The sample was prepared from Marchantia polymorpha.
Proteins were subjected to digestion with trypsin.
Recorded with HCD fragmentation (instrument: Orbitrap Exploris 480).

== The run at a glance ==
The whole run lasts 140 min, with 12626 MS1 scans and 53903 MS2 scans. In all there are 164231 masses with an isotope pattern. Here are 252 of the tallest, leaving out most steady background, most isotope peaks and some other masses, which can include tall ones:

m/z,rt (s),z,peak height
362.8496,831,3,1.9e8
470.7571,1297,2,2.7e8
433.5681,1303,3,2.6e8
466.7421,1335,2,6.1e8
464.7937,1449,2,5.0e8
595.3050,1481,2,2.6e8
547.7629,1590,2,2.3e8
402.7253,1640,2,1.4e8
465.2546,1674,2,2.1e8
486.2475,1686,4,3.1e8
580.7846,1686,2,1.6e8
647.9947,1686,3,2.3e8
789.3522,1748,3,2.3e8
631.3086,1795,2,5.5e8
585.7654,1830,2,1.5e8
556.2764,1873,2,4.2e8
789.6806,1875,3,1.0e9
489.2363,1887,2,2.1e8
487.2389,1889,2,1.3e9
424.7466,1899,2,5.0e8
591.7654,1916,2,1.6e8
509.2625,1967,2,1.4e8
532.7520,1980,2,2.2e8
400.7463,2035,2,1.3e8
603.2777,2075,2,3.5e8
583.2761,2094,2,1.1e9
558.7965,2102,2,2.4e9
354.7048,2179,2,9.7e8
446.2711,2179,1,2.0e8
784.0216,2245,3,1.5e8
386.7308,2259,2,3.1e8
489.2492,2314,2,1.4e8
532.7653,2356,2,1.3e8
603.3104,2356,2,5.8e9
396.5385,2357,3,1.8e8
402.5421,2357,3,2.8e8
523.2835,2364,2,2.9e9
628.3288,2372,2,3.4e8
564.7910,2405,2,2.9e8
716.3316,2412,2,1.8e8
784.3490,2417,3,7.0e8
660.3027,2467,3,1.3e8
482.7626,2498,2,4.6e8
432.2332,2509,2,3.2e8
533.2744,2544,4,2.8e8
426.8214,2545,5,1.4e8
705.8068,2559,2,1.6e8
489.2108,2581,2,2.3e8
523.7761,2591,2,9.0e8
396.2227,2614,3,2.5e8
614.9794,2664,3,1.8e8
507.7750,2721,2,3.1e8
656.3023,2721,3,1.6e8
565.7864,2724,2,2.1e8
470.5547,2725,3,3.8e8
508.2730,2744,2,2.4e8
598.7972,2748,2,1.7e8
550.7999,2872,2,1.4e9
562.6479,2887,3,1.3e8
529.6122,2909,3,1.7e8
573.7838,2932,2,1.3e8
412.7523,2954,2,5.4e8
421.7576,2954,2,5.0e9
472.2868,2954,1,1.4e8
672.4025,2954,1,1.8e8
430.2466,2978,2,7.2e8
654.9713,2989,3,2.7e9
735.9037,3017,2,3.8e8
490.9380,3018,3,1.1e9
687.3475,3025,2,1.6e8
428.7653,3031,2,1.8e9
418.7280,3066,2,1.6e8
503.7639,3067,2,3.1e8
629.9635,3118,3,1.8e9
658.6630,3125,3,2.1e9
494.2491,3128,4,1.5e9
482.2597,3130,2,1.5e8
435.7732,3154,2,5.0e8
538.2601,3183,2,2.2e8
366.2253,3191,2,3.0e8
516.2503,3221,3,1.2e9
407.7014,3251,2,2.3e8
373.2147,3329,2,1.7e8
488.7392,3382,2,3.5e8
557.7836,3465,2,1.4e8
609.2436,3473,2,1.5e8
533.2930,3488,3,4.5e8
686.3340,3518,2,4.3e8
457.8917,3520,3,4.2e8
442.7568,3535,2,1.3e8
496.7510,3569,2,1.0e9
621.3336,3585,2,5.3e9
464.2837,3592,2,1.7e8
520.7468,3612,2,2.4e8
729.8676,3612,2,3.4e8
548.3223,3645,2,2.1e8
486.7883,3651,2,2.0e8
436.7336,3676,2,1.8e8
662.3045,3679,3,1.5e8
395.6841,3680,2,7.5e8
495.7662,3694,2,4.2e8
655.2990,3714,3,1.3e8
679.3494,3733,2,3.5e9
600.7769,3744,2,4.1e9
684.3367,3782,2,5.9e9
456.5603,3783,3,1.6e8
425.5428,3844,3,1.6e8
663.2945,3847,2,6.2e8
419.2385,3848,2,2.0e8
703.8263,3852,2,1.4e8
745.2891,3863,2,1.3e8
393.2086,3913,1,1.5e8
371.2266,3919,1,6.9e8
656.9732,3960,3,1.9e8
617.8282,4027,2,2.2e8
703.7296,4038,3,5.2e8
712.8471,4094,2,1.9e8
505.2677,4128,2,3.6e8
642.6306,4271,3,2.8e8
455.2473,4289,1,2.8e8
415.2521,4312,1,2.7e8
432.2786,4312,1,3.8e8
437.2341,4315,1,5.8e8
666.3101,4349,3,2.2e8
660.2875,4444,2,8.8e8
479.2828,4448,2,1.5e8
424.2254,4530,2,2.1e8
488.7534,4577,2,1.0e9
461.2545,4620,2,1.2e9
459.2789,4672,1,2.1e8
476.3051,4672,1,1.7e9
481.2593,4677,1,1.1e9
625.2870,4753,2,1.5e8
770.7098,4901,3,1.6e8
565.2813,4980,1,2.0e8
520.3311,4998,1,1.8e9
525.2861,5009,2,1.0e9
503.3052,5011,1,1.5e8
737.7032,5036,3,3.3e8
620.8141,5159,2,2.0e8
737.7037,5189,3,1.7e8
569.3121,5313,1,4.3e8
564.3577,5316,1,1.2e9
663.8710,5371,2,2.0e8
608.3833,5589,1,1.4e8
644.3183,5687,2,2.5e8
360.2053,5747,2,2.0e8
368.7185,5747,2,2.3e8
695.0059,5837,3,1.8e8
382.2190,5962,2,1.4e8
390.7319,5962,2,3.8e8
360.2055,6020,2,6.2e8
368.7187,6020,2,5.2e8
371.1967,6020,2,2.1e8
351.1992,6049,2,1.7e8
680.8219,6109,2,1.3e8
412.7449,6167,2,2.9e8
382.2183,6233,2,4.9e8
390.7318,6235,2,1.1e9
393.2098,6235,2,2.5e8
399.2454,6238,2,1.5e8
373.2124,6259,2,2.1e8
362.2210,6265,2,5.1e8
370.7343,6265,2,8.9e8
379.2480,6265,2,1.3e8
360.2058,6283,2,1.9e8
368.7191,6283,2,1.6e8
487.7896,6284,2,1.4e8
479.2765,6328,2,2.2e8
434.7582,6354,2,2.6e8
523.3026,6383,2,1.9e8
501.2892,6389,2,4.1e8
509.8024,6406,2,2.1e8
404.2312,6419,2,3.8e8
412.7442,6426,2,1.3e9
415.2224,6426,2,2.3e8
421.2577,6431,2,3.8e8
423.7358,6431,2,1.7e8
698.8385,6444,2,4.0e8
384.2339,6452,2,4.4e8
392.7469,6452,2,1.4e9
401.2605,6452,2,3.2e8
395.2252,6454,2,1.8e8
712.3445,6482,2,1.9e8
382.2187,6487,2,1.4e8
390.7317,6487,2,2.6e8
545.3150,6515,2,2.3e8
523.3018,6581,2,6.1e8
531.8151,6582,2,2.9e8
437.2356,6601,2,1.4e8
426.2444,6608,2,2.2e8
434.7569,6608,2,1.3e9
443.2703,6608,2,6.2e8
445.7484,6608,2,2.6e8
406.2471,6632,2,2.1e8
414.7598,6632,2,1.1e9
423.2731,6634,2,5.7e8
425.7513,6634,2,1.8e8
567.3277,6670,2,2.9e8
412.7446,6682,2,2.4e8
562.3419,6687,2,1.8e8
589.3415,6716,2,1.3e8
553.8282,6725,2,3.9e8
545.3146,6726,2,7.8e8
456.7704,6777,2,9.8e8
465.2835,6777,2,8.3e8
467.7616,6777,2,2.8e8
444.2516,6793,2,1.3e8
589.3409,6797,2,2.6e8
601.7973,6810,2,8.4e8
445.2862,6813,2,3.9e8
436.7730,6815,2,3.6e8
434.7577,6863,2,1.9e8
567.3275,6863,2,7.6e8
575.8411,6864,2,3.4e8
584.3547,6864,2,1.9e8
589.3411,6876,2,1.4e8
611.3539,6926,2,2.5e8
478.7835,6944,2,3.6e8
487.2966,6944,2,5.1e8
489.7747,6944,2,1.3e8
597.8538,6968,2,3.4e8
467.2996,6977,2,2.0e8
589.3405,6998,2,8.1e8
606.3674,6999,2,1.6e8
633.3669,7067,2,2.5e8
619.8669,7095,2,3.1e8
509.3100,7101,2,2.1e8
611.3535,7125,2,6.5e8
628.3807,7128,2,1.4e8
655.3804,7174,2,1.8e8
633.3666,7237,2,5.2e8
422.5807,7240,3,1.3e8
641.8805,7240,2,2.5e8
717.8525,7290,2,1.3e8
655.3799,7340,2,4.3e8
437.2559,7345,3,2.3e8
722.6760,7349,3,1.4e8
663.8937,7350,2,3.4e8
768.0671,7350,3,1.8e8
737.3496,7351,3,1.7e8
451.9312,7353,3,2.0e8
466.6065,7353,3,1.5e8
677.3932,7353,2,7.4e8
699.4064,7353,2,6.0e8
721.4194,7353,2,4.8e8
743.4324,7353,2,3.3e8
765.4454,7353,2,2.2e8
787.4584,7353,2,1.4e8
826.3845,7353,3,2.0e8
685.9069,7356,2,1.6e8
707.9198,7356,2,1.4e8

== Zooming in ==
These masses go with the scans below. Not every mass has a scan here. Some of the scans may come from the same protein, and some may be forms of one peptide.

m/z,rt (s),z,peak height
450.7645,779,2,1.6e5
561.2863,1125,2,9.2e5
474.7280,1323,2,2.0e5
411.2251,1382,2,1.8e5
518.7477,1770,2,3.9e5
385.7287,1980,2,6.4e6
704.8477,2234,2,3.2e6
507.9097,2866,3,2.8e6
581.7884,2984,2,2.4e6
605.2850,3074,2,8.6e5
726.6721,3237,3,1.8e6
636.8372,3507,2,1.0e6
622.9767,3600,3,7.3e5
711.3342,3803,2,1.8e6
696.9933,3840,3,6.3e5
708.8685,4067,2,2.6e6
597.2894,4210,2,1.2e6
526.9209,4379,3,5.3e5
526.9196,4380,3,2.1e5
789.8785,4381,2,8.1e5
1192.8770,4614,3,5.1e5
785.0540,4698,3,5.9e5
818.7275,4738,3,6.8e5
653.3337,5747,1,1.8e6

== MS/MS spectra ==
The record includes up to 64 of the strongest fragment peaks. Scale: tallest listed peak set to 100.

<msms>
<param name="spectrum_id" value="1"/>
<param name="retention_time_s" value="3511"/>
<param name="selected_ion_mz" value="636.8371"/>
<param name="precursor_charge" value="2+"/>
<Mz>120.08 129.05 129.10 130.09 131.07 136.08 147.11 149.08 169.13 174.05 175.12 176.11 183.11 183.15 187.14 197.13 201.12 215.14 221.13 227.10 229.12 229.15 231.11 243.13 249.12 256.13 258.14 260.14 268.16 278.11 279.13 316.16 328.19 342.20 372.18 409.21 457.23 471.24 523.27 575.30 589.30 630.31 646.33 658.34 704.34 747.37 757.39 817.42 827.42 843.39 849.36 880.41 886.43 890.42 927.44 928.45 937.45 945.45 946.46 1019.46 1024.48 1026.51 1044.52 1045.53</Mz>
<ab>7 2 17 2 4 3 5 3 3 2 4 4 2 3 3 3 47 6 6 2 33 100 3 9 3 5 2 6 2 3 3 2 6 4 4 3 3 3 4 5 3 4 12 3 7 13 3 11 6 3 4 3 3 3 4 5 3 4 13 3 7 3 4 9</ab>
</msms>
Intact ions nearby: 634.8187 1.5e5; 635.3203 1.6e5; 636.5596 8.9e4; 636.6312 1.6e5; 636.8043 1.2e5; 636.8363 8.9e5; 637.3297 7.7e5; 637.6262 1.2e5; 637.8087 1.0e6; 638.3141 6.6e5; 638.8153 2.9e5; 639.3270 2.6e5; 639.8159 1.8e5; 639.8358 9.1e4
Top candidate: LTAEKDEASVPL
Confidence in the match: leaning, 65%
Interpreted peaks:
m/z 229.15: y2
m/z 215.14: b2
m/z 928.45: b9-H2O iso1
m/z 945.45: b9
m/z 927.44: b9-H2O
m/z 1044.52: b10
m/z 197.13: b2-H2O
m/z 658.34: b6
m/z 1026.51: b10-H2O
m/z 187.14: a2
m/z 268.16: b3-H2O
m/z 258.14: internal-ASV

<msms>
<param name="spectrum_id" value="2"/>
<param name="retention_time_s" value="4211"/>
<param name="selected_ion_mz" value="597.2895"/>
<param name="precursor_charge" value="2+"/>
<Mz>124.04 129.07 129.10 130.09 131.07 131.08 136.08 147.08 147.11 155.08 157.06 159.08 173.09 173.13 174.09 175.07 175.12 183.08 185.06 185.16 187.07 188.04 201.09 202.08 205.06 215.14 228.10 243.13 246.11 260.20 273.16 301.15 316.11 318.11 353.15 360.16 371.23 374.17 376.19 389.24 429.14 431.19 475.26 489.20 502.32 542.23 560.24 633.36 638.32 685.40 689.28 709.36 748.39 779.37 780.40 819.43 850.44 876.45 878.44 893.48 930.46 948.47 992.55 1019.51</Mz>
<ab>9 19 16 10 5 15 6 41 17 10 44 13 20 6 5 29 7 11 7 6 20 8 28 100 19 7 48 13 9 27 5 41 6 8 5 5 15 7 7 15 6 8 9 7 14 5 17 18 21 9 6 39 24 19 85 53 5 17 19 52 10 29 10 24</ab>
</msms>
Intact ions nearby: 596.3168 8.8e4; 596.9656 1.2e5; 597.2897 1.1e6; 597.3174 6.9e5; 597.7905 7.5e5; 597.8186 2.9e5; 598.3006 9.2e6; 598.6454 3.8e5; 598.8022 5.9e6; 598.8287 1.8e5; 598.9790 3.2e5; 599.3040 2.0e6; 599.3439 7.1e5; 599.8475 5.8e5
Top candidate: SSAEADMLELK
Confidence in the match: confident, 99%
Interpreted peaks:
m/z 819.43: y7
m/z 228.10: b3-H2O
m/z 157.06: b2-H2O
m/z 147.08: a2
m/z 948.47: y8
m/z 175.07: b2
m/z 260.20: y2
m/z 1019.51: y9
m/z 748.39: y6
m/z 633.36: y5
m/z 147.11: y1
m/z 129.10: y1-H2O
m/z 371.23: y3-H2O
m/z 389.24: y3
m/z 502.32: y4
m/z 930.46: y8-H2O
m/z 130.09: y1-NH3
m/z 246.11: b3
m/z 318.11: internal-ADM
m/z 431.19: internal-ADML
m/z 489.20: internal-DMLE
m/z 374.17: internal-MLE
m/z 316.11: internal-EAD
m/z 360.16: internal-DML
Apparently also in the isolation window: SNVIAAYVSGGR, 2+, precursor 597.32. Ions: y1 175.12, b2 202.08, b3 301.15, y4 376.19, y5 475.26, y6 638.32, y7 709.36, y8 780.40, y9 893.48, y10 992.55

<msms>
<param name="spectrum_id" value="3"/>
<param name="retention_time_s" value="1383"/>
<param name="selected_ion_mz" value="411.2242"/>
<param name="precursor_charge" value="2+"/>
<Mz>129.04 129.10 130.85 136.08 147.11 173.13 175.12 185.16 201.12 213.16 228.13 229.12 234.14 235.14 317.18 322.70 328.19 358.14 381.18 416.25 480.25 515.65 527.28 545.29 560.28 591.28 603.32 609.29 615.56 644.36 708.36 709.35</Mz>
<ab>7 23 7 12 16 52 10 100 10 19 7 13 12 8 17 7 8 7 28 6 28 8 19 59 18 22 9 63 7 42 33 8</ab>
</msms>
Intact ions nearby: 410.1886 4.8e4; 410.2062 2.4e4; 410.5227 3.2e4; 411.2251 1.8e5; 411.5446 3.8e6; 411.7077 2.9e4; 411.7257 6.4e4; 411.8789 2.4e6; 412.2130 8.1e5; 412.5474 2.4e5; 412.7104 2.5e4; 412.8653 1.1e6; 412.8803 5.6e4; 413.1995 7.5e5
Top candidate: IVEVM[Oxidation]SK
Confidence in the match: confident, 99%
Interpreted peaks:
m/z 185.16: a2
m/z 609.29: y5
m/z 545.29: y5-CH4SO
m/z 644.36: y6-CH4SO
m/z 708.36: y6
m/z 381.18: y3
m/z 480.25: y4
m/z 129.10: y1-H2O
m/z 591.28: y5-H2O
m/z 213.16: b2
m/z 317.18: y3-CH4SO
m/z 147.11: y1
m/z 229.12: internal-VE
m/z 234.14: y2
m/z 201.12: internal-VE-CO
m/z 328.19: internal-VEV
m/z 416.25: y4-CH4SO

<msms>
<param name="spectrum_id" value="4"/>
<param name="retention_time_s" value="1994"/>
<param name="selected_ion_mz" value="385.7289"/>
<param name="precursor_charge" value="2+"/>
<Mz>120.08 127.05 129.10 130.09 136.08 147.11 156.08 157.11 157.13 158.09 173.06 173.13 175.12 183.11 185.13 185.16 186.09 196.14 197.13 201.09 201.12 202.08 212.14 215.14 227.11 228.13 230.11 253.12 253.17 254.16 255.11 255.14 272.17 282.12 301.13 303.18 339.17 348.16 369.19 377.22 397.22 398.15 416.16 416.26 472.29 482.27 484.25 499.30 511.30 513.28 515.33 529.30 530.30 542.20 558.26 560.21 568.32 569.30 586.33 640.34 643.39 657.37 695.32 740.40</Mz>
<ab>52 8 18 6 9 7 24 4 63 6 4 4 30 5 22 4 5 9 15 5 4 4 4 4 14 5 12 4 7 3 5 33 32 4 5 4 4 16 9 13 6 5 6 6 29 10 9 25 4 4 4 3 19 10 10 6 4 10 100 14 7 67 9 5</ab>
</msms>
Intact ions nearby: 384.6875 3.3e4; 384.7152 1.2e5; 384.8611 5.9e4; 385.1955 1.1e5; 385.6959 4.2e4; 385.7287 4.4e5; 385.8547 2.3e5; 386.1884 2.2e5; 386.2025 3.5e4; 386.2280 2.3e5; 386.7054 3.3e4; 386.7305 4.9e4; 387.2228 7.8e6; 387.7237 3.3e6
Top candidate: LANSIPR
Confidence in the match: fairly confident, 95%
Interpreted peaks:
m/z 586.33: y5
m/z 657.37: y6
m/z 157.13: a2
m/z 255.14: y2-NH3
m/z 272.17: y2
m/z 175.12: y1
m/z 472.29: y4
m/z 185.13: b2
m/z 640.34: y6-NH3
m/z 377.22: parent-NH3++
m/z 569.30: y5-NH3
m/z 158.09: y1-NH3
m/z 228.13: y4-NH3++
m/z 183.11: internal-SI-H2O
m/z 186.09: internal-AN
m/z 201.12: internal-SI
m/z 173.13: internal-SI-CO
m/z 202.08: internal-NS
m/z 568.32: y5-H2O
m/z 157.11: y1-H2O
m/z 254.16: y2-H2O

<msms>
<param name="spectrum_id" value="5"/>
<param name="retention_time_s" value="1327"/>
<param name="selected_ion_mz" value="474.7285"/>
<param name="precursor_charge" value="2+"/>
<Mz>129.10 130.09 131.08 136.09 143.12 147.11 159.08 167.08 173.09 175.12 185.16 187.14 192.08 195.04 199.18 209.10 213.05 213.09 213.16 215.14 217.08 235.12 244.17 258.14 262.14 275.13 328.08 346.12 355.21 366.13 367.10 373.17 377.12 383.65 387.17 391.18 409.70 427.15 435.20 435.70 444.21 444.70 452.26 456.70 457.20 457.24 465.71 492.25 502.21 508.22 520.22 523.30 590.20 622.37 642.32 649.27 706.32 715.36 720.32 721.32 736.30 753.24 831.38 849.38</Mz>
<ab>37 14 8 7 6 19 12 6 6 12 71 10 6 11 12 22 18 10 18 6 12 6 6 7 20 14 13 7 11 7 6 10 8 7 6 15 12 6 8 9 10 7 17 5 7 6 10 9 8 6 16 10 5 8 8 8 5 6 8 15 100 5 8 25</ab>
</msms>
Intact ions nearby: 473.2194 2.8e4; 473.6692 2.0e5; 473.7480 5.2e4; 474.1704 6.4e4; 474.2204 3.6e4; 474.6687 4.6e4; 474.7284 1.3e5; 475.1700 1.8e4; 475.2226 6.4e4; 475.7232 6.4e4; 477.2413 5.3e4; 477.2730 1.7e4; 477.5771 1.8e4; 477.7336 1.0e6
Top candidate: VLSEEEDK
Confidence in the match: confident, 99%
Interpreted peaks:
m/z 736.30: y6
m/z 185.16: a2
m/z 129.10: y1-H2O
m/z 849.38: y7
m/z 262.14: y2
m/z 147.11: y1
m/z 213.16: b2
m/z 520.22: y4
m/z 391.18: y3
m/z 130.09: y1-NH3
m/z 217.08: internal-SE
m/z 373.17: y3-H2O
m/z 649.27: y5
m/z 502.21: y4-H2O
m/z 831.38: y7-H2O
m/z 346.12: internal-SEE

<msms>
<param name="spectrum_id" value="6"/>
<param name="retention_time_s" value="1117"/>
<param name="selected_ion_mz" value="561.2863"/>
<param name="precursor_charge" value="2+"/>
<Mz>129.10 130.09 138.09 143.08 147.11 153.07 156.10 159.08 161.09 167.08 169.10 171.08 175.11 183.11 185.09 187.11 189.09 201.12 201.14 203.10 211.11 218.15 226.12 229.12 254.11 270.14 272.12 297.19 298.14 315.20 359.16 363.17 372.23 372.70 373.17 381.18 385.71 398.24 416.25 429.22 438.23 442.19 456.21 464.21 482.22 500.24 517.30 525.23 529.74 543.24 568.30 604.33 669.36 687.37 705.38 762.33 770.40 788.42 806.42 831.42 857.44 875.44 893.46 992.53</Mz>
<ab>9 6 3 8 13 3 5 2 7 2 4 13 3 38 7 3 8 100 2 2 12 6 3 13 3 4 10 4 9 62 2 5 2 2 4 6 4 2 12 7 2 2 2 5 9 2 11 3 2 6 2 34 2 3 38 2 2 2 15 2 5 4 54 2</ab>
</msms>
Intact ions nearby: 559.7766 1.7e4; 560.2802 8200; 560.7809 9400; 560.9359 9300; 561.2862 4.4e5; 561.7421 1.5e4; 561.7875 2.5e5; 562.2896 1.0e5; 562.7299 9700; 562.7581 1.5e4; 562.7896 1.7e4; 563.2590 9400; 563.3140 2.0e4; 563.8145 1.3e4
Top candidate: EVSTTSTTPAK
Confidence in the match: confident, 99%
Interpreted peaks:
m/z 201.12: a2
m/z 315.20: y3
m/z 893.46: y9
m/z 705.38: y7
m/z 604.33: y6
m/z 806.42: y8
m/z 229.12: b2
m/z 171.08: internal-ST-H2O
m/z 147.11: y1
m/z 416.25: y4
m/z 211.11: b2-H2O
m/z 517.30: y5
m/z 129.10: y1-H2O
m/z 298.14: b3-H2O
m/z 189.09: internal-ST
m/z 161.09: internal-ST-CO
m/z 185.09: internal-TT-H2O
m/z 218.15: y2
m/z 130.09: y1-NH3
m/z 875.44: y9-H2O
m/z 169.10: internal-PA
m/z 297.19: y3-H2O
m/z 270.14: internal-TPA
m/z 187.11: internal-VS
m/z 175.11: internal-TT-CO
m/z 687.37: y7-H2O
m/z 992.53: y10
m/z 398.24: y4-H2O
m/z 203.10: internal-TT
m/z 500.24: b5-H2O
m/z 438.23: y9-H2O++

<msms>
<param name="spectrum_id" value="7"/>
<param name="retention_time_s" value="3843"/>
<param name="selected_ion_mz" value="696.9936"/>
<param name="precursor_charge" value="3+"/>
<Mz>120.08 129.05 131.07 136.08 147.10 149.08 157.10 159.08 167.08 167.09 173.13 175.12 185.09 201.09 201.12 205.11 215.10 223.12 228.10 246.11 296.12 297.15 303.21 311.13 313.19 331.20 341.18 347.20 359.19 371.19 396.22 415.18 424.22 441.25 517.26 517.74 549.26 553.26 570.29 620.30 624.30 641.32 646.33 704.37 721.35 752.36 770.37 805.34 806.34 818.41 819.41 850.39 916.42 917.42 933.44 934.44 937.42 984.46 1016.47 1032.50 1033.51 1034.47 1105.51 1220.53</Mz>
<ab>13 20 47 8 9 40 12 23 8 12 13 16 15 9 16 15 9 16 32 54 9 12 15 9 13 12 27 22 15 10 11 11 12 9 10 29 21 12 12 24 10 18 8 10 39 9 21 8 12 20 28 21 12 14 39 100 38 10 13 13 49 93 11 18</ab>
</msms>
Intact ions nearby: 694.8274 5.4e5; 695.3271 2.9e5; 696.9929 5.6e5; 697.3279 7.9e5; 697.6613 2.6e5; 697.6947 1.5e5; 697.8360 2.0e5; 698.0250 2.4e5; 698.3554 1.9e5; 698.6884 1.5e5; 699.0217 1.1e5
Top candidate: QAAGIEAEVDAPSETASDATR
Confidence in the match: confident, 99%
Interpreted peaks:
m/z 1034.47: y10
m/z 721.35: y7
m/z 937.42: y9
m/z 517.74: y10++
m/z 620.30: y6
m/z 347.20: y3
m/z 770.37: b8
m/z 850.39: y8
m/z 549.26: y5
m/z 641.32: b7
m/z 1220.53: y12
m/z 175.12: y1
m/z 1016.47: y10-H2O
m/z 313.19: internal-AAGI
m/z 553.26: y11++
m/z 424.22: b5-NH3
m/z 570.29: b6
m/z 1105.51: y11
m/z 415.18: internal-AEVD
m/z 624.30: b7-NH3
m/z 984.46: b10
m/z 371.19: internal-AGIE
m/z 311.13: b4-NH3
m/z 752.36: b8-H2O
m/z 441.25: b5

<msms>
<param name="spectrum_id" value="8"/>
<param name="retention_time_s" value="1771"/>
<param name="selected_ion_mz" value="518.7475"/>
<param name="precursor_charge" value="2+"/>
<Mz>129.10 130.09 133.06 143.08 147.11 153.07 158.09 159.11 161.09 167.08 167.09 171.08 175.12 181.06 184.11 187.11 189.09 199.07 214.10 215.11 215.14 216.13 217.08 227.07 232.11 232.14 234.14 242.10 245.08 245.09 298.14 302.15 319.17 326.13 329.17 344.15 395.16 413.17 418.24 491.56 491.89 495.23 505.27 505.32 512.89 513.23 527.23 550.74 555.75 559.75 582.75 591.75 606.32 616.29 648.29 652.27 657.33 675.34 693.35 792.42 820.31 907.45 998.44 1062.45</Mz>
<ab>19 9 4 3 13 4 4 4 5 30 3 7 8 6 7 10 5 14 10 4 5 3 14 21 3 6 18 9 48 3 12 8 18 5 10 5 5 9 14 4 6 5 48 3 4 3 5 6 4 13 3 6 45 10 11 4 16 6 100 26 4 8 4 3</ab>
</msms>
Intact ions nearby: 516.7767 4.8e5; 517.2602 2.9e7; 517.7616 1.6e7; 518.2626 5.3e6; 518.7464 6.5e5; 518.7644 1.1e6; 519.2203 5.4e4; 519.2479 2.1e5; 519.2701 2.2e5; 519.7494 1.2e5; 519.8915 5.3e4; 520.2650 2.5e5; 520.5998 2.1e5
Top candidate: EDVSTSVSGR
Confidence in the match: confident, 99%
Interpreted peaks:
m/z 693.35: y7
m/z 505.27: y5
m/z 245.08: b2
m/z 606.32: y6
m/z 792.42: y8
m/z 227.07: b2-H2O
m/z 319.17: y3
m/z 217.08: a2
m/z 418.24: y4
m/z 187.11: internal-VS
m/z 413.17: b4-H2O
m/z 175.12: y1
m/z 907.45: y9
m/z 302.15: y3-NH3
m/z 171.08: internal-ST-H2O
m/z 675.34: y7-H2O
m/z 232.14: y2
m/z 326.13: b3-H2O
m/z 344.15: b3
m/z 161.09: internal-ST-CO
m/z 189.09: internal-ST
m/z 159.11: internal-VS-CO
m/z 215.11: y2-NH3
m/z 158.09: y1-NH3

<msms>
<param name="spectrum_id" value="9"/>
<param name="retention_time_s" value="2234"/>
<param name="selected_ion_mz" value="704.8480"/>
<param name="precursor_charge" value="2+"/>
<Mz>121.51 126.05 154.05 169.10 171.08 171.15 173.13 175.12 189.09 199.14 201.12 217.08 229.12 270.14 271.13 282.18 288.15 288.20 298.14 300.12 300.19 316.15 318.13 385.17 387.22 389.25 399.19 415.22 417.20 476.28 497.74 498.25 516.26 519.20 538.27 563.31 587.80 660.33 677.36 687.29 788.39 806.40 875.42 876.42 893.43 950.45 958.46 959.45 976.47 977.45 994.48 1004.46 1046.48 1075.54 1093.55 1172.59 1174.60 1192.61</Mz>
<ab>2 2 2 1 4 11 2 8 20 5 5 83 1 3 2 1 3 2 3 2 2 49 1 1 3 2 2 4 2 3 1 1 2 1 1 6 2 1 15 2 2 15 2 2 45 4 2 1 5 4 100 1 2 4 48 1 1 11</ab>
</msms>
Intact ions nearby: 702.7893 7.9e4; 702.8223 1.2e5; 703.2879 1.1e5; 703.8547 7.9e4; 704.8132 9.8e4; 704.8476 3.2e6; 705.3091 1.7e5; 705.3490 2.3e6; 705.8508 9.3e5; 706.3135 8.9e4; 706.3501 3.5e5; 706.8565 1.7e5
Top candidate: SEVVTSENSSTIR
Confidence in the match: confident, 99%
Interpreted peaks:
m/z 994.48: y9
m/z 217.08: b2
m/z 316.15: b3
m/z 1093.55: y10
m/z 893.43: y8
m/z 189.09: a2
m/z 677.36: y6
m/z 806.40: y7
m/z 171.15: internal-VV-CO
m/z 1192.61: y11
m/z 175.12: y1
m/z 563.31: y5
m/z 199.14: internal-VV
m/z 976.47: y9-H2O
m/z 201.12: internal-VT
m/z 977.45: y9-NH3
m/z 1075.54: y10-H2O
m/z 415.22: b4
m/z 288.15: a3
m/z 476.28: y4
m/z 387.22: a4
m/z 298.14: b3-H2O
m/z 417.20: internal-VTSE
m/z 300.19: internal-VVT
m/z 300.12: internal-TSE-H2O
m/z 389.25: y3
m/z 587.80: y11-H2O++
m/z 788.39: y7-H2O
m/z 173.13: internal-VT-CO
m/z 288.20: y2
m/z 516.26: b5
m/z 875.42: y8-H2O
m/z 660.33: y6-NH3
m/z 282.18: internal-VVT-H2O
m/z 318.13: internal-TSE
m/z 1174.60: y11-H2O
m/z 498.25: b5-H2O
m/z 538.27: y10-H2O++
m/z 229.12: internal-EV
m/z 497.74: y9++

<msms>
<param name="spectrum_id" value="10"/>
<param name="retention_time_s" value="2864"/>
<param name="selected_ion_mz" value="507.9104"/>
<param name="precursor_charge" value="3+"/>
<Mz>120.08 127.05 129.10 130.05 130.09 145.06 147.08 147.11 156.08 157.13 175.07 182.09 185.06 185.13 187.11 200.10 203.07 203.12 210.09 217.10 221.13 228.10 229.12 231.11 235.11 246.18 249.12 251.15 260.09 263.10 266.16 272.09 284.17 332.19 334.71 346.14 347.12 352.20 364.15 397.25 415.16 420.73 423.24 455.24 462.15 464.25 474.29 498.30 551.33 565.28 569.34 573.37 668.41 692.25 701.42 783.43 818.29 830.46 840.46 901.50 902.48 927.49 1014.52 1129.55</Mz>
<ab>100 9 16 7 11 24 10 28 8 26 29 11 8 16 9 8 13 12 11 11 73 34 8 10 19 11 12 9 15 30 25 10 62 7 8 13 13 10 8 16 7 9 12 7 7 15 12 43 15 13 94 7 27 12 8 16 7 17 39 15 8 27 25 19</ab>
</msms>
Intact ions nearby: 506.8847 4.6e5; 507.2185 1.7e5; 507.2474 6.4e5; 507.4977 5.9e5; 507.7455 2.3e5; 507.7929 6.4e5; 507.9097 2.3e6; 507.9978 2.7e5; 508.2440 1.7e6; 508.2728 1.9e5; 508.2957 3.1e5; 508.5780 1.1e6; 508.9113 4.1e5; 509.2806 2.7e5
Top candidate: GSTFDSSGDVATLHK
Confidence in the match: confident, 99%
Interpreted peaks:
m/z 120.08: imm F
m/z 569.34: y5
m/z 221.13: internal-TF-CO
m/z 284.17: y2
m/z 498.30: y4
m/z 840.46: y8
m/z 228.10: b3-H2O
m/z 263.10: internal-FD
m/z 175.07: internal-SS
m/z 147.11: y1
m/z 668.41: y6
m/z 927.49: y9
m/z 266.16: y2-H2O
m/z 1014.52: y10
m/z 145.06: b2
m/z 235.11: internal-FD-CO
m/z 1129.55: y11
m/z 783.43: y7
m/z 397.25: y3
m/z 129.10: y1-H2O
m/z 464.25: y9++
m/z 551.33: y5-H2O
m/z 260.09: internal-SGD
m/z 203.07: internal-DS
m/z 565.28: y11++
m/z 346.14: internal-TFD-H2O
m/z 347.12: internal-DSSG
m/z 249.12: internal-TF
m/z 423.24: internal-ATLH
m/z 130.09: y1-NH3
m/z 352.20: internal-TLH
m/z 231.11: internal-TF-H2O
m/z 147.08: internal-SS-CO
m/z 251.15: internal-LH
m/z 420.73: y8++
m/z 127.05: b2-H2O
m/z 334.71: y6++
m/z 185.06: internal-DS-H2O
m/z 364.15: internal-TFD
m/z 455.24: y9-H2O++

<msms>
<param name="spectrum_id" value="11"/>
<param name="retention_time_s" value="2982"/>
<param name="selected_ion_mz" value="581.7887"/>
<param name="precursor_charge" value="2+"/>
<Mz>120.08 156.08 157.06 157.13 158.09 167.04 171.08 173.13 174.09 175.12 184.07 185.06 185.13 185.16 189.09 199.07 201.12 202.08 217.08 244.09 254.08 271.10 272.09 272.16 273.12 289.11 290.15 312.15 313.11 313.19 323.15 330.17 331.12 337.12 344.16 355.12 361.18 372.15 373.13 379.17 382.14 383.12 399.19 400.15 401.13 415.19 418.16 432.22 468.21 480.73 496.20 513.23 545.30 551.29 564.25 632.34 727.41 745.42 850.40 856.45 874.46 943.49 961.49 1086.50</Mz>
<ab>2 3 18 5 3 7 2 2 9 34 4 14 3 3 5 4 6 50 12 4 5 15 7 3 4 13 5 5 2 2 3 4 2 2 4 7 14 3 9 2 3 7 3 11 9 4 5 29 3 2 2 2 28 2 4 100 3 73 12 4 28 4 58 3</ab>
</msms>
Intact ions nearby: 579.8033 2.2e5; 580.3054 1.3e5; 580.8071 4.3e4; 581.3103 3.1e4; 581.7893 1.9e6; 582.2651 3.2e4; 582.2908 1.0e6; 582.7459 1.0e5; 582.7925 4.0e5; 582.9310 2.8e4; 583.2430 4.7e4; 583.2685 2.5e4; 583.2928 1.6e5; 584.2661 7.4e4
Top candidate: SNSELSLAADR
Confidence in the match: confident, 99%
Interpreted peaks:
m/z 632.34: y6
m/z 745.42: y7
m/z 961.49: y9
m/z 202.08: b2
m/z 175.12: y1
m/z 432.22: y4
m/z 874.46: y8
m/z 545.30: y5
m/z 271.10: b3-H2O
m/z 185.06: b2-NH3
m/z 361.18: y3
m/z 289.11: b3
m/z 217.08: internal-SE
m/z 400.15: b4-H2O
m/z 174.09: a2
m/z 401.13: b4-NH3
m/z 272.09: b3-NH3
m/z 201.12: internal-LS
m/z 312.15: internal-SEL-H2O
m/z 418.16: b4
m/z 189.09: internal-SE-CO
m/z 290.15: y2
m/z 157.13: internal-LA-CO
m/z 856.45: y8-H2O
m/z 273.12: y2-NH3
m/z 199.07: internal-SE-H2O
m/z 344.16: y3-NH3
m/z 184.07: b2-H2O
m/z 330.17: internal-SEL
m/z 943.49: y9-H2O
m/z 415.19: y4-NH3
m/z 185.13: internal-LA
m/z 158.09: y1-NH3
m/z 272.16: internal-SLA
m/z 727.41: y7-H2O
m/z 331.12: internal-NSE
m/z 313.11: internal-NSE-H2O
m/z 513.23: b5-H2O
m/z 173.13: internal-LS-CO

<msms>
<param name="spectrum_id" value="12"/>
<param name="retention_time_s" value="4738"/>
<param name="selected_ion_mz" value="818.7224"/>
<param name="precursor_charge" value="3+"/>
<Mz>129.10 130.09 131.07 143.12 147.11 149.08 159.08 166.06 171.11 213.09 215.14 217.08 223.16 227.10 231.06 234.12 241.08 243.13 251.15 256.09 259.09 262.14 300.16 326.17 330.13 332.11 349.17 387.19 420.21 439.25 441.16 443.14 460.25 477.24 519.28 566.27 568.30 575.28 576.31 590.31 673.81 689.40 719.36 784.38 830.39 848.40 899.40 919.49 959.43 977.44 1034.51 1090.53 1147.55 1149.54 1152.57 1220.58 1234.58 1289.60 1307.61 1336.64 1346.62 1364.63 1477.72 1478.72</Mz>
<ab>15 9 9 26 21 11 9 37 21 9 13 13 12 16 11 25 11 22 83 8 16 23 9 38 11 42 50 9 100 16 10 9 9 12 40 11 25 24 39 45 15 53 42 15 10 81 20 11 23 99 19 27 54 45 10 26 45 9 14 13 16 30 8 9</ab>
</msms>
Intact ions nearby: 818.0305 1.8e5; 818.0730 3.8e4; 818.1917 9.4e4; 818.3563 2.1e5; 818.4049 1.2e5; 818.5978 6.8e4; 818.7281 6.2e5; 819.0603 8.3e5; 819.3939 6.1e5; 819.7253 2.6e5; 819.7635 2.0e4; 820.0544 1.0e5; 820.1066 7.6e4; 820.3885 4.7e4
Top candidate: IHPEVLETDDASGLEEEAVASDK
Confidence in the match: confident, 99%
Interpreted peaks:
m/z 420.21: y4
m/z 977.44: y9
m/z 251.15: b2
m/z 848.40: y8
m/z 1147.55: y11
m/z 689.40: b6
m/z 349.17: y3
m/z 590.31: y6
m/z 1234.58: y12
m/z 1149.54: b10
m/z 332.11: internal-TDD
m/z 719.36: y7
m/z 519.28: y5
m/z 576.31: b5
m/z 326.17: internal-PEV
m/z 1364.63: b13
m/z 1090.53: y10
m/z 1220.58: b11
m/z 143.12: internal-GL-CO
m/z 568.30: internal-PEVLE
m/z 575.28: b10++
m/z 262.14: y2
m/z 959.43: y9-H2O
m/z 243.13: internal-LE
m/z 171.11: internal-GL
m/z 147.11: y1
m/z 1034.51: b9
m/z 259.09: internal-EE
m/z 439.25: internal-PEVL
m/z 227.10: internal-PE
m/z 1346.62: b13-H2O
m/z 129.10: y1-H2O
m/z 673.81: b13-H2O++
m/z 1307.61: b12
m/z 215.14: internal-LE-CO
m/z 217.08: internal-TD
m/z 1336.64: a13
m/z 223.16: a2
m/z 477.24: b4
m/z 566.27: b10-H2O++
m/z 330.13: internal-EEA
m/z 919.49: b8
m/z 241.08: internal-EE-H2O
m/z 231.06: internal-DD
m/z 830.39: y8-H2O
m/z 460.25: b8++
m/z 159.08: internal-AS
m/z 300.16: internal-GLE
m/z 1478.72: b14 iso1
m/z 1289.60: b12-H2O
m/z 387.19: internal-SGLE
m/z 130.09: y1-NH3
m/z 1477.72: b14

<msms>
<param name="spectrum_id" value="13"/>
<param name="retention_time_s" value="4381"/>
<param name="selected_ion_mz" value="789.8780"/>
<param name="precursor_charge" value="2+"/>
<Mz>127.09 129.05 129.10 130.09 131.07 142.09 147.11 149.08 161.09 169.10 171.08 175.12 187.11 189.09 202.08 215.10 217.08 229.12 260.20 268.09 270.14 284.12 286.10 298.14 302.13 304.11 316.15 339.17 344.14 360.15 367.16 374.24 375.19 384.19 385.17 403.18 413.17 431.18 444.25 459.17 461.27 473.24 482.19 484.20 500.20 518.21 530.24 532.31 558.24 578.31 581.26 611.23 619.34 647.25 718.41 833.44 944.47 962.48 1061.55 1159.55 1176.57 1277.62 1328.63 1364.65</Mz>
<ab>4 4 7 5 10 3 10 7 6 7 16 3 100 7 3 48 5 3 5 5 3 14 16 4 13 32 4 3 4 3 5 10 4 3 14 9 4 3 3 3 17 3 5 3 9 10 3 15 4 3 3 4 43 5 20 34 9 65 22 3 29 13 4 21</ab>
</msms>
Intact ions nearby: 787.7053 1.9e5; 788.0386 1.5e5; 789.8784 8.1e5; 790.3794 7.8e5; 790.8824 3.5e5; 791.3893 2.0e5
Top candidate: DVSTDVEDVSASNIK
Confidence in the match: confident, 99%
Interpreted peaks:
m/z 187.11: a2
m/z 962.48: y9
m/z 215.10: b2
m/z 619.34: y6
m/z 833.44: y8
m/z 304.11: internal-STD
m/z 1176.57: y11
m/z 1061.55: y10
m/z 1364.65: y13
m/z 718.41: y7
m/z 461.27: y4
m/z 171.08: internal-ST-H2O
m/z 286.10: internal-STD-H2O
m/z 532.31: y5
m/z 284.12: b3-H2O
m/z 385.17: b4-H2O
m/z 1277.62: y12
m/z 302.13: b3
m/z 518.21: b5
m/z 147.11: y1
m/z 374.24: y3
m/z 944.47: y9-H2O
m/z 500.20: b5-H2O
m/z 403.18: b4
m/z 129.10: y1-H2O
m/z 189.09: internal-ST
m/z 161.09: internal-ST-CO
m/z 260.20: y2
m/z 130.09: y1-NH3
m/z 217.08: internal-TD
m/z 344.14: internal-DVE
m/z 298.14: internal-TDV-H2O
m/z 375.19: a4
m/z 316.15: internal-TDV
m/z 202.08: internal-SN
m/z 444.25: y4-NH3
m/z 360.15: internal-SASN
m/z 459.17: internal-DVED
m/z 1159.55: y11-NH3
m/z 229.12: internal-VE
m/z 431.18: internal-EDVS

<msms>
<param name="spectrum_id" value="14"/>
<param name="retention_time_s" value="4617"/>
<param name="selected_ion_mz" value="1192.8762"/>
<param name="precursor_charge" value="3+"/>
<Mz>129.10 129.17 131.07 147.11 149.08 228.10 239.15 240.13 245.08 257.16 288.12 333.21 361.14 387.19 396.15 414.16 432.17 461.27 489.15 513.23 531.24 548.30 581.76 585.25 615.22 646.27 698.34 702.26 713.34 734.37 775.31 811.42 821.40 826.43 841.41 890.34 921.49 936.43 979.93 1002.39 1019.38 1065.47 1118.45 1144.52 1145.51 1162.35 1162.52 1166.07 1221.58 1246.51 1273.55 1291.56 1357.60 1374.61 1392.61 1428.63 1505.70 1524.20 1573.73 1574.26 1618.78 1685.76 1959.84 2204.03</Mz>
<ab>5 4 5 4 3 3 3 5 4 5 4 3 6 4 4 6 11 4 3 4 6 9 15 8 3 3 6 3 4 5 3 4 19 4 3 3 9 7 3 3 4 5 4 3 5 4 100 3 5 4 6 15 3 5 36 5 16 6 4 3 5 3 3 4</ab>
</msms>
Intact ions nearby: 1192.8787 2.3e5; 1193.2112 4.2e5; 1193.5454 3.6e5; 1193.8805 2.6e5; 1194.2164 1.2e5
Top candidate: GSTDAVDEDEVQKPDVGSEILTEPEDSGESQSVK
Confidence in the match: confident, 99%
Interpreted peaks:
m/z 1162.52: y11
m/z 1392.61: y13
m/z 821.40: y8
m/z 1505.70: y14
m/z 581.76: y11++
m/z 1291.56: y12
m/z 432.17: b5
m/z 548.30: y5
m/z 585.25: internal-PDVGSE
m/z 936.43: y9
m/z 414.16: b5-H2O
m/z 531.24: b6
m/z 1273.55: y12-H2O
m/z 361.14: b4
m/z 1374.61: b13
m/z 257.16: internal-QK
m/z 1065.47: y10
m/z 734.37: y7
m/z 1618.78: y15
m/z 129.10: y1-H2O
m/z 1221.58: y23-NH3++
m/z 1118.45: b11
m/z 1246.51: b12
m/z 461.27: y4
m/z 387.19: internal-TDAV
m/z 513.23: b6-H2O
m/z 147.11: y1
m/z 1019.38: b10
m/z 245.08: internal-DE
m/z 288.12: internal-TDA
m/z 1166.07: y22++
m/z 333.21: y3
m/z 646.27: b7
m/z 1685.76: b16
m/z 775.31: b8
m/z 979.93: b19++
m/z 228.10: b3-H2O
m/z 1144.52: y11-H2O
m/z 615.22: internal-PEDSGE
m/z 890.34: b9
m/z 489.15: internal-DEDE

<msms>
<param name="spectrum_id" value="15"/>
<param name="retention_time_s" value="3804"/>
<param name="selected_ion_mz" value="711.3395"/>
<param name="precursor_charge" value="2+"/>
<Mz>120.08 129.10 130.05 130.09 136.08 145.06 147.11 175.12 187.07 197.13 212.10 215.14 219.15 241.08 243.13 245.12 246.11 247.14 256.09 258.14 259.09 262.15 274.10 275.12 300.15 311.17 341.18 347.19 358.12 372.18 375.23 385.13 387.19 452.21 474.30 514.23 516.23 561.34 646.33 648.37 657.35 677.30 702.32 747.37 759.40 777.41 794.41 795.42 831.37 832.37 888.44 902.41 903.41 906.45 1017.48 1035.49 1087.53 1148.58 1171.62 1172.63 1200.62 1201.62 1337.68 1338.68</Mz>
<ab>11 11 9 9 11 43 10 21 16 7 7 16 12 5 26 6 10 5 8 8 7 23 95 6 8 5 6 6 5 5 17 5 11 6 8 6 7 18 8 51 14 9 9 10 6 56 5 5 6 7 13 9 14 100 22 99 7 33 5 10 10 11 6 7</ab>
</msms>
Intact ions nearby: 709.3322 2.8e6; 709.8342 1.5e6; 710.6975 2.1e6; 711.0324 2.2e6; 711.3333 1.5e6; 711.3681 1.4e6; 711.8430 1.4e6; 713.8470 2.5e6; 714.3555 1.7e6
Top candidate: SGELEEESSVLSR
Confidence in the match: confident, 99%
Interpreted peaks:
m/z 906.45: y8
m/z 1035.49: y9
m/z 274.10: b3
m/z 777.41: y7
m/z 648.37: y6
m/z 145.06: b2
m/z 1148.58: y10
m/z 243.13: internal-EL
m/z 262.15: y2
m/z 1017.48: y9-H2O
m/z 175.12: y1
m/z 561.34: y5
m/z 375.23: y3
m/z 215.14: internal-EL-CO
m/z 187.07: internal-GE
m/z 888.44: y8-H2O
m/z 387.19: b4
m/z 246.11: a3
m/z 300.15: internal-GEL
m/z 474.30: y4
m/z 256.09: b3-H2O
m/z 259.09: internal-EE
m/z 516.23: b5
m/z 245.12: y2-NH3
m/z 759.40: y7-H2O
m/z 372.18: internal-ELE
m/z 241.08: internal-EE-H2O
Apparently also in the isolation window: RDQNYPGAIAIHHPNVAEK, 3+, precursor 710.70. Ions: y1 147.11, y3 347.19, y6 657.35, b5 677.30, y7 794.41, b7 831.37, b8 902.41

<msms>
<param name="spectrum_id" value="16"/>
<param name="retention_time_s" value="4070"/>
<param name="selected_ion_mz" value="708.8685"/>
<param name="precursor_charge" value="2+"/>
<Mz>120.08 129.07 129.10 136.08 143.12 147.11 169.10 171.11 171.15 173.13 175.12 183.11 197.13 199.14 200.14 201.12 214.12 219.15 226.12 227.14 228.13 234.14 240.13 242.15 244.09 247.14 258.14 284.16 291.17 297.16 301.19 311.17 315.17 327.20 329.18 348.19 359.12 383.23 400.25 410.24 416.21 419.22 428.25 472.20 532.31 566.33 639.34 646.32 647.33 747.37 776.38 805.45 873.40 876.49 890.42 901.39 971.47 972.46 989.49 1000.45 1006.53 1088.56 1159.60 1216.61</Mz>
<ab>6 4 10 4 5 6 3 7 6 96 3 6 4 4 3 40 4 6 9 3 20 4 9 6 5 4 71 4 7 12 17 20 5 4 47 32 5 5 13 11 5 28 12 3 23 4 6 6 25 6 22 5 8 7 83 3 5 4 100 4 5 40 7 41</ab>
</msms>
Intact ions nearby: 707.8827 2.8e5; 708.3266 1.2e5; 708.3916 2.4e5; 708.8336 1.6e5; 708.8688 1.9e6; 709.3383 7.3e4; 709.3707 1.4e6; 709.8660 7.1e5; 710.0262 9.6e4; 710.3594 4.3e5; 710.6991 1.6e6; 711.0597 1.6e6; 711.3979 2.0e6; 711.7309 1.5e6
Top candidate: SLGAVVNEDLAGGSK
Confidence in the match: confident, 99%
Interpreted peaks:
m/z 989.49: y10
m/z 173.13: a2
m/z 890.42: y9
m/z 258.14: b3
m/z 329.18: b4
m/z 1216.61: y13
m/z 201.12: b2
m/z 1088.56: y11
m/z 348.19: y4
m/z 419.22: y5
m/z 647.33: y7
m/z 532.31: y6
m/z 776.38: y8
m/z 311.17: b4-H2O
m/z 228.13: internal-GAV
m/z 301.19: a4
m/z 400.25: a5
m/z 428.25: b5
m/z 410.24: b5-H2O
m/z 129.10: y1-H2O
m/z 240.13: b3-H2O
m/z 873.40: y9-NH3
m/z 1159.60: y12
m/z 171.11: internal-LG
m/z 291.17: y3
m/z 147.11: y1
m/z 242.15: internal-LGA
m/z 183.11: b2-H2O
m/z 171.15: internal-VV-CO
m/z 143.12: internal-LG-CO
m/z 315.17: y7-H2O++
m/z 971.47: y10-H2O
m/z 359.12: internal-NED
m/z 244.09: internal-NE
m/z 199.14: internal-VV
m/z 327.20: internal-GAVV
m/z 234.14: y2
m/z 129.07: internal-GA
m/z 972.46: y10-NH3
m/z 214.12: internal-VN
m/z 472.20: internal-NEDL

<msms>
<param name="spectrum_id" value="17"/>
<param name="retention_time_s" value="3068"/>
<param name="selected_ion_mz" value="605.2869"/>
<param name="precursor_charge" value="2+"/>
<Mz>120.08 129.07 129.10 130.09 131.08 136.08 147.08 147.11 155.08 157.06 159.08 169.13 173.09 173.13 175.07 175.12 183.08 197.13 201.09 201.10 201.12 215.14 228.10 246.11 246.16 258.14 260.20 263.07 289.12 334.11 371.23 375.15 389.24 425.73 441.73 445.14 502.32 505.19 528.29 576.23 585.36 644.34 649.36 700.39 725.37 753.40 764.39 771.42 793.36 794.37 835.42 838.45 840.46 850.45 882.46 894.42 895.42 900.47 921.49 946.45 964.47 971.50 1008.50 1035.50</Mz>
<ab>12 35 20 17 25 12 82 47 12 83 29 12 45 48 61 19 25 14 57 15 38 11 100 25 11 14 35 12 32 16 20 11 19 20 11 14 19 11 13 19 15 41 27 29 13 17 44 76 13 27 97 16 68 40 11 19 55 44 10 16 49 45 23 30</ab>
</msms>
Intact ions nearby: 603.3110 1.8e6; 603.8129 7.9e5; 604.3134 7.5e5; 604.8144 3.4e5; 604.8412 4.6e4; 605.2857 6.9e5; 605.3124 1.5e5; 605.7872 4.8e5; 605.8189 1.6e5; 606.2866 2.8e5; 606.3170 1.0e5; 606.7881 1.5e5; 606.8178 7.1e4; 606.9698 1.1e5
Relative to scan 2, the neutral mass is about 15.99 Da heavier. Recurring here: scan 2's b2, b3, y1, y2, y3 and y4. Shifted by that mass: that scan's y5 to 649.36, y6 to 764.39, y7 to 835.42, y8 to 964.47, y9 to 1035.50.
Top candidate: SSAEADM[Oxidation]LELK
Confidence in the match: confident, 99%
Interpreted peaks:
m/z 228.10: b3-H2O
m/z 835.42: y7
m/z 157.06: b2-H2O
m/z 147.08: a2
m/z 771.42: y7-CH4SO
m/z 175.07: b2
m/z 201.09: internal-AE
m/z 964.47: y8
m/z 147.11: y1
m/z 173.09: internal-AE-CO
m/z 971.50: y9-CH4SO
m/z 764.39: y6
m/z 900.47: y8-CH4SO
m/z 260.20: y2
m/z 1035.50: y9
m/z 700.39: y6-CH4SO
m/z 159.08: internal-SA
m/z 649.36: y5
m/z 131.08: internal-SA-CO
m/z 246.11: b3
m/z 183.08: internal-AE-H2O
m/z 129.10: y1-H2O
m/z 371.23: y3-H2O
m/z 389.24: y3
m/z 502.32: y4
m/z 130.09: y1-NH3
m/z 946.45: y8-H2O
m/z 334.11: internal-ADM[Oxidation]
m/z 585.36: y5-CH4SO
m/z 263.07: internal-DM[Oxidation]
m/z 505.19: internal-DM[Oxidation]LE
m/z 375.15: b4

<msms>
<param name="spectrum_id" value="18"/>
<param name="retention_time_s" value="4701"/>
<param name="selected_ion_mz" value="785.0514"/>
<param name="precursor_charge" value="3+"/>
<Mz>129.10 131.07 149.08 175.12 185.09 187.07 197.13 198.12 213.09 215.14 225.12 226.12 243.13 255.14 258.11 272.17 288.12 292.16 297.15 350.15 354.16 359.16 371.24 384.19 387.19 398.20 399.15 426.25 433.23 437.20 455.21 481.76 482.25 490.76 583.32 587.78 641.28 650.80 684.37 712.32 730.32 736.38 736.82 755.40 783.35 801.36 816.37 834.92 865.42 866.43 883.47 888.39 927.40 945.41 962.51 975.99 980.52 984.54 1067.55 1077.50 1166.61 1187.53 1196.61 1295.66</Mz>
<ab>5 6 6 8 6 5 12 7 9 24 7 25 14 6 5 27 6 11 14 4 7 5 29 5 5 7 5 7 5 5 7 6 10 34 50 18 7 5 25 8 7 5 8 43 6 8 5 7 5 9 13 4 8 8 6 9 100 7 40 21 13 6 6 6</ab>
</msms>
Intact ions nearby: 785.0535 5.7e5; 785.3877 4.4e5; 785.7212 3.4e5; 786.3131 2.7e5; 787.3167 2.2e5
Top candidate: EIETGEAASGLEVSPQATPDVPR
Confidence in the match: confident, 99%
Interpreted peaks:
m/z 980.52: y9
m/z 583.32: y5
m/z 755.40: y7
m/z 1067.55: y10
m/z 490.76: y9++
m/z 371.24: y3
m/z 272.17: y2
m/z 226.12: internal-PQ
m/z 684.37: y6
m/z 215.14: a2
m/z 243.13: b2
m/z 297.15: internal-PQA
m/z 883.47: y8
m/z 1166.61: y11
m/z 197.13: internal-VP
m/z 292.16: y5++
m/z 482.25: y9-NH3++
m/z 866.43: y8-NH3
m/z 213.09: internal-PD
m/z 801.36: b8
m/z 175.12: y1
m/z 712.32: b7-H2O
m/z 945.41: b10
m/z 927.40: b10-H2O
m/z 198.12: internal-PQ-CO
m/z 730.32: b7
m/z 398.20: internal-PQAT
m/z 354.16: b3-H2O
m/z 225.12: b2-H2O
m/z 641.28: b6-H2O
m/z 455.21: b4-H2O
m/z 1295.66: y12
m/z 255.14: y2-NH3
m/z 783.35: b8-H2O
m/z 481.76: y9-H2O++
m/z 185.09: internal-SP
m/z 288.12: internal-ETG
m/z 962.51: y9-H2O
m/z 1187.53: b12
m/z 433.23: y8-H2O++
m/z 387.19: internal-SGLE
m/z 359.16: internal-TGEA
m/z 258.11: internal-GEA
m/z 187.07: internal-GE
m/z 384.19: internal-SPQA
m/z 888.39: b9

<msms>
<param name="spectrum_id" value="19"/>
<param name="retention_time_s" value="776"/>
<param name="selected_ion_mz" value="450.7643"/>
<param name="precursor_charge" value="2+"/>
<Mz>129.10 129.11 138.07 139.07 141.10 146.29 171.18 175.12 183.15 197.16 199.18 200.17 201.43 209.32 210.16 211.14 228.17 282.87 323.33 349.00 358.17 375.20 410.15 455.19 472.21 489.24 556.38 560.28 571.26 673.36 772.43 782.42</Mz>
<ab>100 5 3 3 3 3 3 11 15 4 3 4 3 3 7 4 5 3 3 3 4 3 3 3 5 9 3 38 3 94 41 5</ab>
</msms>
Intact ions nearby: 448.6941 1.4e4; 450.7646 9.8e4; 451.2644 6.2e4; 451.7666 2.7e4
Top candidate: KVIANAER
Confidence in the match: confident, 99%
Interpreted peaks:
m/z 673.36: y6
m/z 772.43: y7
m/z 560.28: y5
m/z 175.12: y1
m/z 489.24: y4
m/z 210.16: b2-H2O
m/z 228.17: b2
m/z 472.21: y4-NH3
m/z 200.17: a2
m/z 358.17: y3-NH3
m/z 211.14: b2-NH3
m/z 375.20: y3

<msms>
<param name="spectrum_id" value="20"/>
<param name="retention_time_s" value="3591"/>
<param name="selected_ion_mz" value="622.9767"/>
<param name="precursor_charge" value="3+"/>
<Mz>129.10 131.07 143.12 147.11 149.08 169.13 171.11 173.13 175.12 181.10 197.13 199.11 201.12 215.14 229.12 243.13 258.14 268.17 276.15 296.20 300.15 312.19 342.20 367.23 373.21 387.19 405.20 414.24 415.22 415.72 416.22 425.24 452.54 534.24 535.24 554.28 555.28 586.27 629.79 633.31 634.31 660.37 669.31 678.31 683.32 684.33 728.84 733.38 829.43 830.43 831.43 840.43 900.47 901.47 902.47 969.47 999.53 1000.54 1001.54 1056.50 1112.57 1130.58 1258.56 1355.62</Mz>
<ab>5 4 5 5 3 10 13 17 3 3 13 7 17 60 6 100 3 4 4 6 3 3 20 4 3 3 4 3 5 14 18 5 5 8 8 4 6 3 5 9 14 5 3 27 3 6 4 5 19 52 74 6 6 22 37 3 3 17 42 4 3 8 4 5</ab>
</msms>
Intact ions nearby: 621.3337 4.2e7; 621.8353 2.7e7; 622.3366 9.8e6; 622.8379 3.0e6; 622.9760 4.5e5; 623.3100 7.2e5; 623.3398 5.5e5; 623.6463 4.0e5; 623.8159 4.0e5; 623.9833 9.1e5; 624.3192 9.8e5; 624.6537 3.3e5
Top candidate: SILPTPSDSEGSEHAALR
Confidence in the match: fairly confident, 90%
Interpreted peaks:
m/z 678.31: y13++
m/z 201.12: b2
m/z 173.13: a2
m/z 296.20: b3-H2O
m/z 840.43: y8
m/z 1355.62: y13
m/z 629.79: y12++
m/z 1056.50: y10
m/z 1258.56: y12
m/z 728.84: y14++
m/z 175.12: y1
m/z 969.47: y9
m/z 669.31: y13-H2O++
m/z 586.27: y11++

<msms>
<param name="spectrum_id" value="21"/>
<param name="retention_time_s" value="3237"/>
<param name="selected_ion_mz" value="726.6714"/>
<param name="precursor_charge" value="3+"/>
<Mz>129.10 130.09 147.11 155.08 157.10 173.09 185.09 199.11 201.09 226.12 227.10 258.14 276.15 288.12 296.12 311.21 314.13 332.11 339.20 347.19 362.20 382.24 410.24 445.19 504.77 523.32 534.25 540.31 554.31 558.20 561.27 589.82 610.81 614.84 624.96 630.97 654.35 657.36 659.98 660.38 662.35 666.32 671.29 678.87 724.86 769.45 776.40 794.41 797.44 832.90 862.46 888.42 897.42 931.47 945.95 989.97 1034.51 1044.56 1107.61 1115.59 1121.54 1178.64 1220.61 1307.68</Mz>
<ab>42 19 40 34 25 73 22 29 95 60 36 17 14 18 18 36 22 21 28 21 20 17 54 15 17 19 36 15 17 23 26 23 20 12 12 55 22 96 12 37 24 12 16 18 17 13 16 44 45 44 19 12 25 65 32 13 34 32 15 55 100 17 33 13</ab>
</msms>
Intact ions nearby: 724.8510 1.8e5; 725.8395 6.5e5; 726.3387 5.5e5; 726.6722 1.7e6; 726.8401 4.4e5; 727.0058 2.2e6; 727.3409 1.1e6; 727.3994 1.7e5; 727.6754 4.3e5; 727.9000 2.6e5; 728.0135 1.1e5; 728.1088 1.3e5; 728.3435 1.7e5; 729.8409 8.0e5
Top candidate: AESPESEDLVSGDSLKGDSQK
Confidence in the match: confident, 99%
Interpreted peaks:
m/z 1121.54: y11
m/z 201.09: b2
m/z 173.09: a2
m/z 630.97: y18+++
m/z 832.90: y16++
m/z 129.10: y1-H2O
m/z 147.11: y1
m/z 534.25: y5
m/z 1034.51: y10
m/z 1220.61: y12
m/z 945.95: y18++
m/z 561.27: y11++
m/z 897.42: y17++
m/z 662.35: y6
m/z 558.20: internal-PESED
m/z 314.13: internal-ESP
m/z 332.11: internal-SED
m/z 362.20: y3
m/z 610.81: y12++
m/z 862.46: y8
m/z 130.09: y1-NH3
m/z 296.12: internal-ESP-H2O
m/z 288.12: b3
m/z 258.14: y2-NH3
m/z 724.86: y14++
m/z 671.29: internal-PESEDL
m/z 445.19: internal-SEDL
m/z 659.98: y19+++
m/z 888.42: y17-H2O++

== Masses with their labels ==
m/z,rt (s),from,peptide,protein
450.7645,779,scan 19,KVIANAER,Uncharacterized protein (A0AAF6AK76)
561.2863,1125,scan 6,EVSTTSTTPAK,Uncharacterized protein (A0AAF6AK76)
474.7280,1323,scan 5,VLSEEEDK,Uncharacterized protein (A0AAF6AK76)
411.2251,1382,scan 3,IVEVM[Oxidation]SK,Uncharacterized protein (A0AAF6AK76)
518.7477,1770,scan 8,EDVSTSVSGR,Uncharacterized protein (A0AAF6AK76)
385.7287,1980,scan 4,LANSIPR,Asparagine synthetase [glutamine-hydrolyzing] (A0A176WT12)
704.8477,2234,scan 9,SEVVTSENSSTIR,Uncharacterized protein (A0AAF6AK76)
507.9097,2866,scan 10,GSTFDSSGDVATLHK,Uncharacterized protein (A0AAF6AK76)
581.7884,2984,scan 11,SNSELSLAADR,Uncharacterized protein (A0AAF6AK76)
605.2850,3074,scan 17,SSAEADM[Oxidation]LELK,Uncharacterized protein (A0AAF6AK76)
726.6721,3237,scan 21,AESPESEDLVSGDSLKGDSQK,Uncharacterized protein (A0AAF6AK76)
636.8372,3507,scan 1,LTAEKDEASVPL (uncertain),"Uncharacterized protein (A0AAF6AK76), if the peptide is right"
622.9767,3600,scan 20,SILPTPSDSEGSEHAALR,Uncharacterized protein (A0AAF6AK76)
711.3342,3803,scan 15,SGELEEESSVLSR,Uncharacterized protein (A0AAF6AK76)
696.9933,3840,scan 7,QAAGIEAEVDAPSETASDATR,Uncharacterized protein (A0AAF6AK76)
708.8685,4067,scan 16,SLGAVVNEDLAGGSK,Uncharacterized protein (A0AAF6AK76)
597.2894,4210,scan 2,SSAEADMLELK,Uncharacterized protein (A0AAF6AK76)
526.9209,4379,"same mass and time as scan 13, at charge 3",DVSTDVEDVSASNIK,Uncharacterized protein (A0AAF6AK76)
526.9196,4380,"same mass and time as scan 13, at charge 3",DVSTDVEDVSASNIK,Uncharacterized protein (A0AAF6AK76)
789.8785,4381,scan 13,DVSTDVEDVSASNIK,Uncharacterized protein (A0AAF6AK76)
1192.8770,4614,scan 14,GSTDAVDEDEVQKPDVGSEILTEPEDSGESQSVK,Uncharacterized protein (A0AAF6AK76)
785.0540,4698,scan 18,EIETGEAASGLEVSPQATPDVPR,Uncharacterized protein (A0AAF6AK76)
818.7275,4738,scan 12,IHPEVLETDDASGLEEEAVASDK,Uncharacterized protein (A0AAF6AK76)
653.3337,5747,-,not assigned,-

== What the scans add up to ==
- Scans 2, 3, 5, 6, 7, 8, 9, 10, 11, 12, 13, 14, 15, 16, 17, 18, 19, 20 and 21: 18 peptides of Uncharacterized protein (Mp_1g01130, A0AAF6AK76). These scans cover residues 18-32, 196-242, 365-372, 554-560, 810-830, 839-861, 925-947, 1023-1048, 1069-1123, 1198-1205, 1219-1236, 1348-1362 and 1477-1487 of its 1532 residues. Scan 1 may belong here too.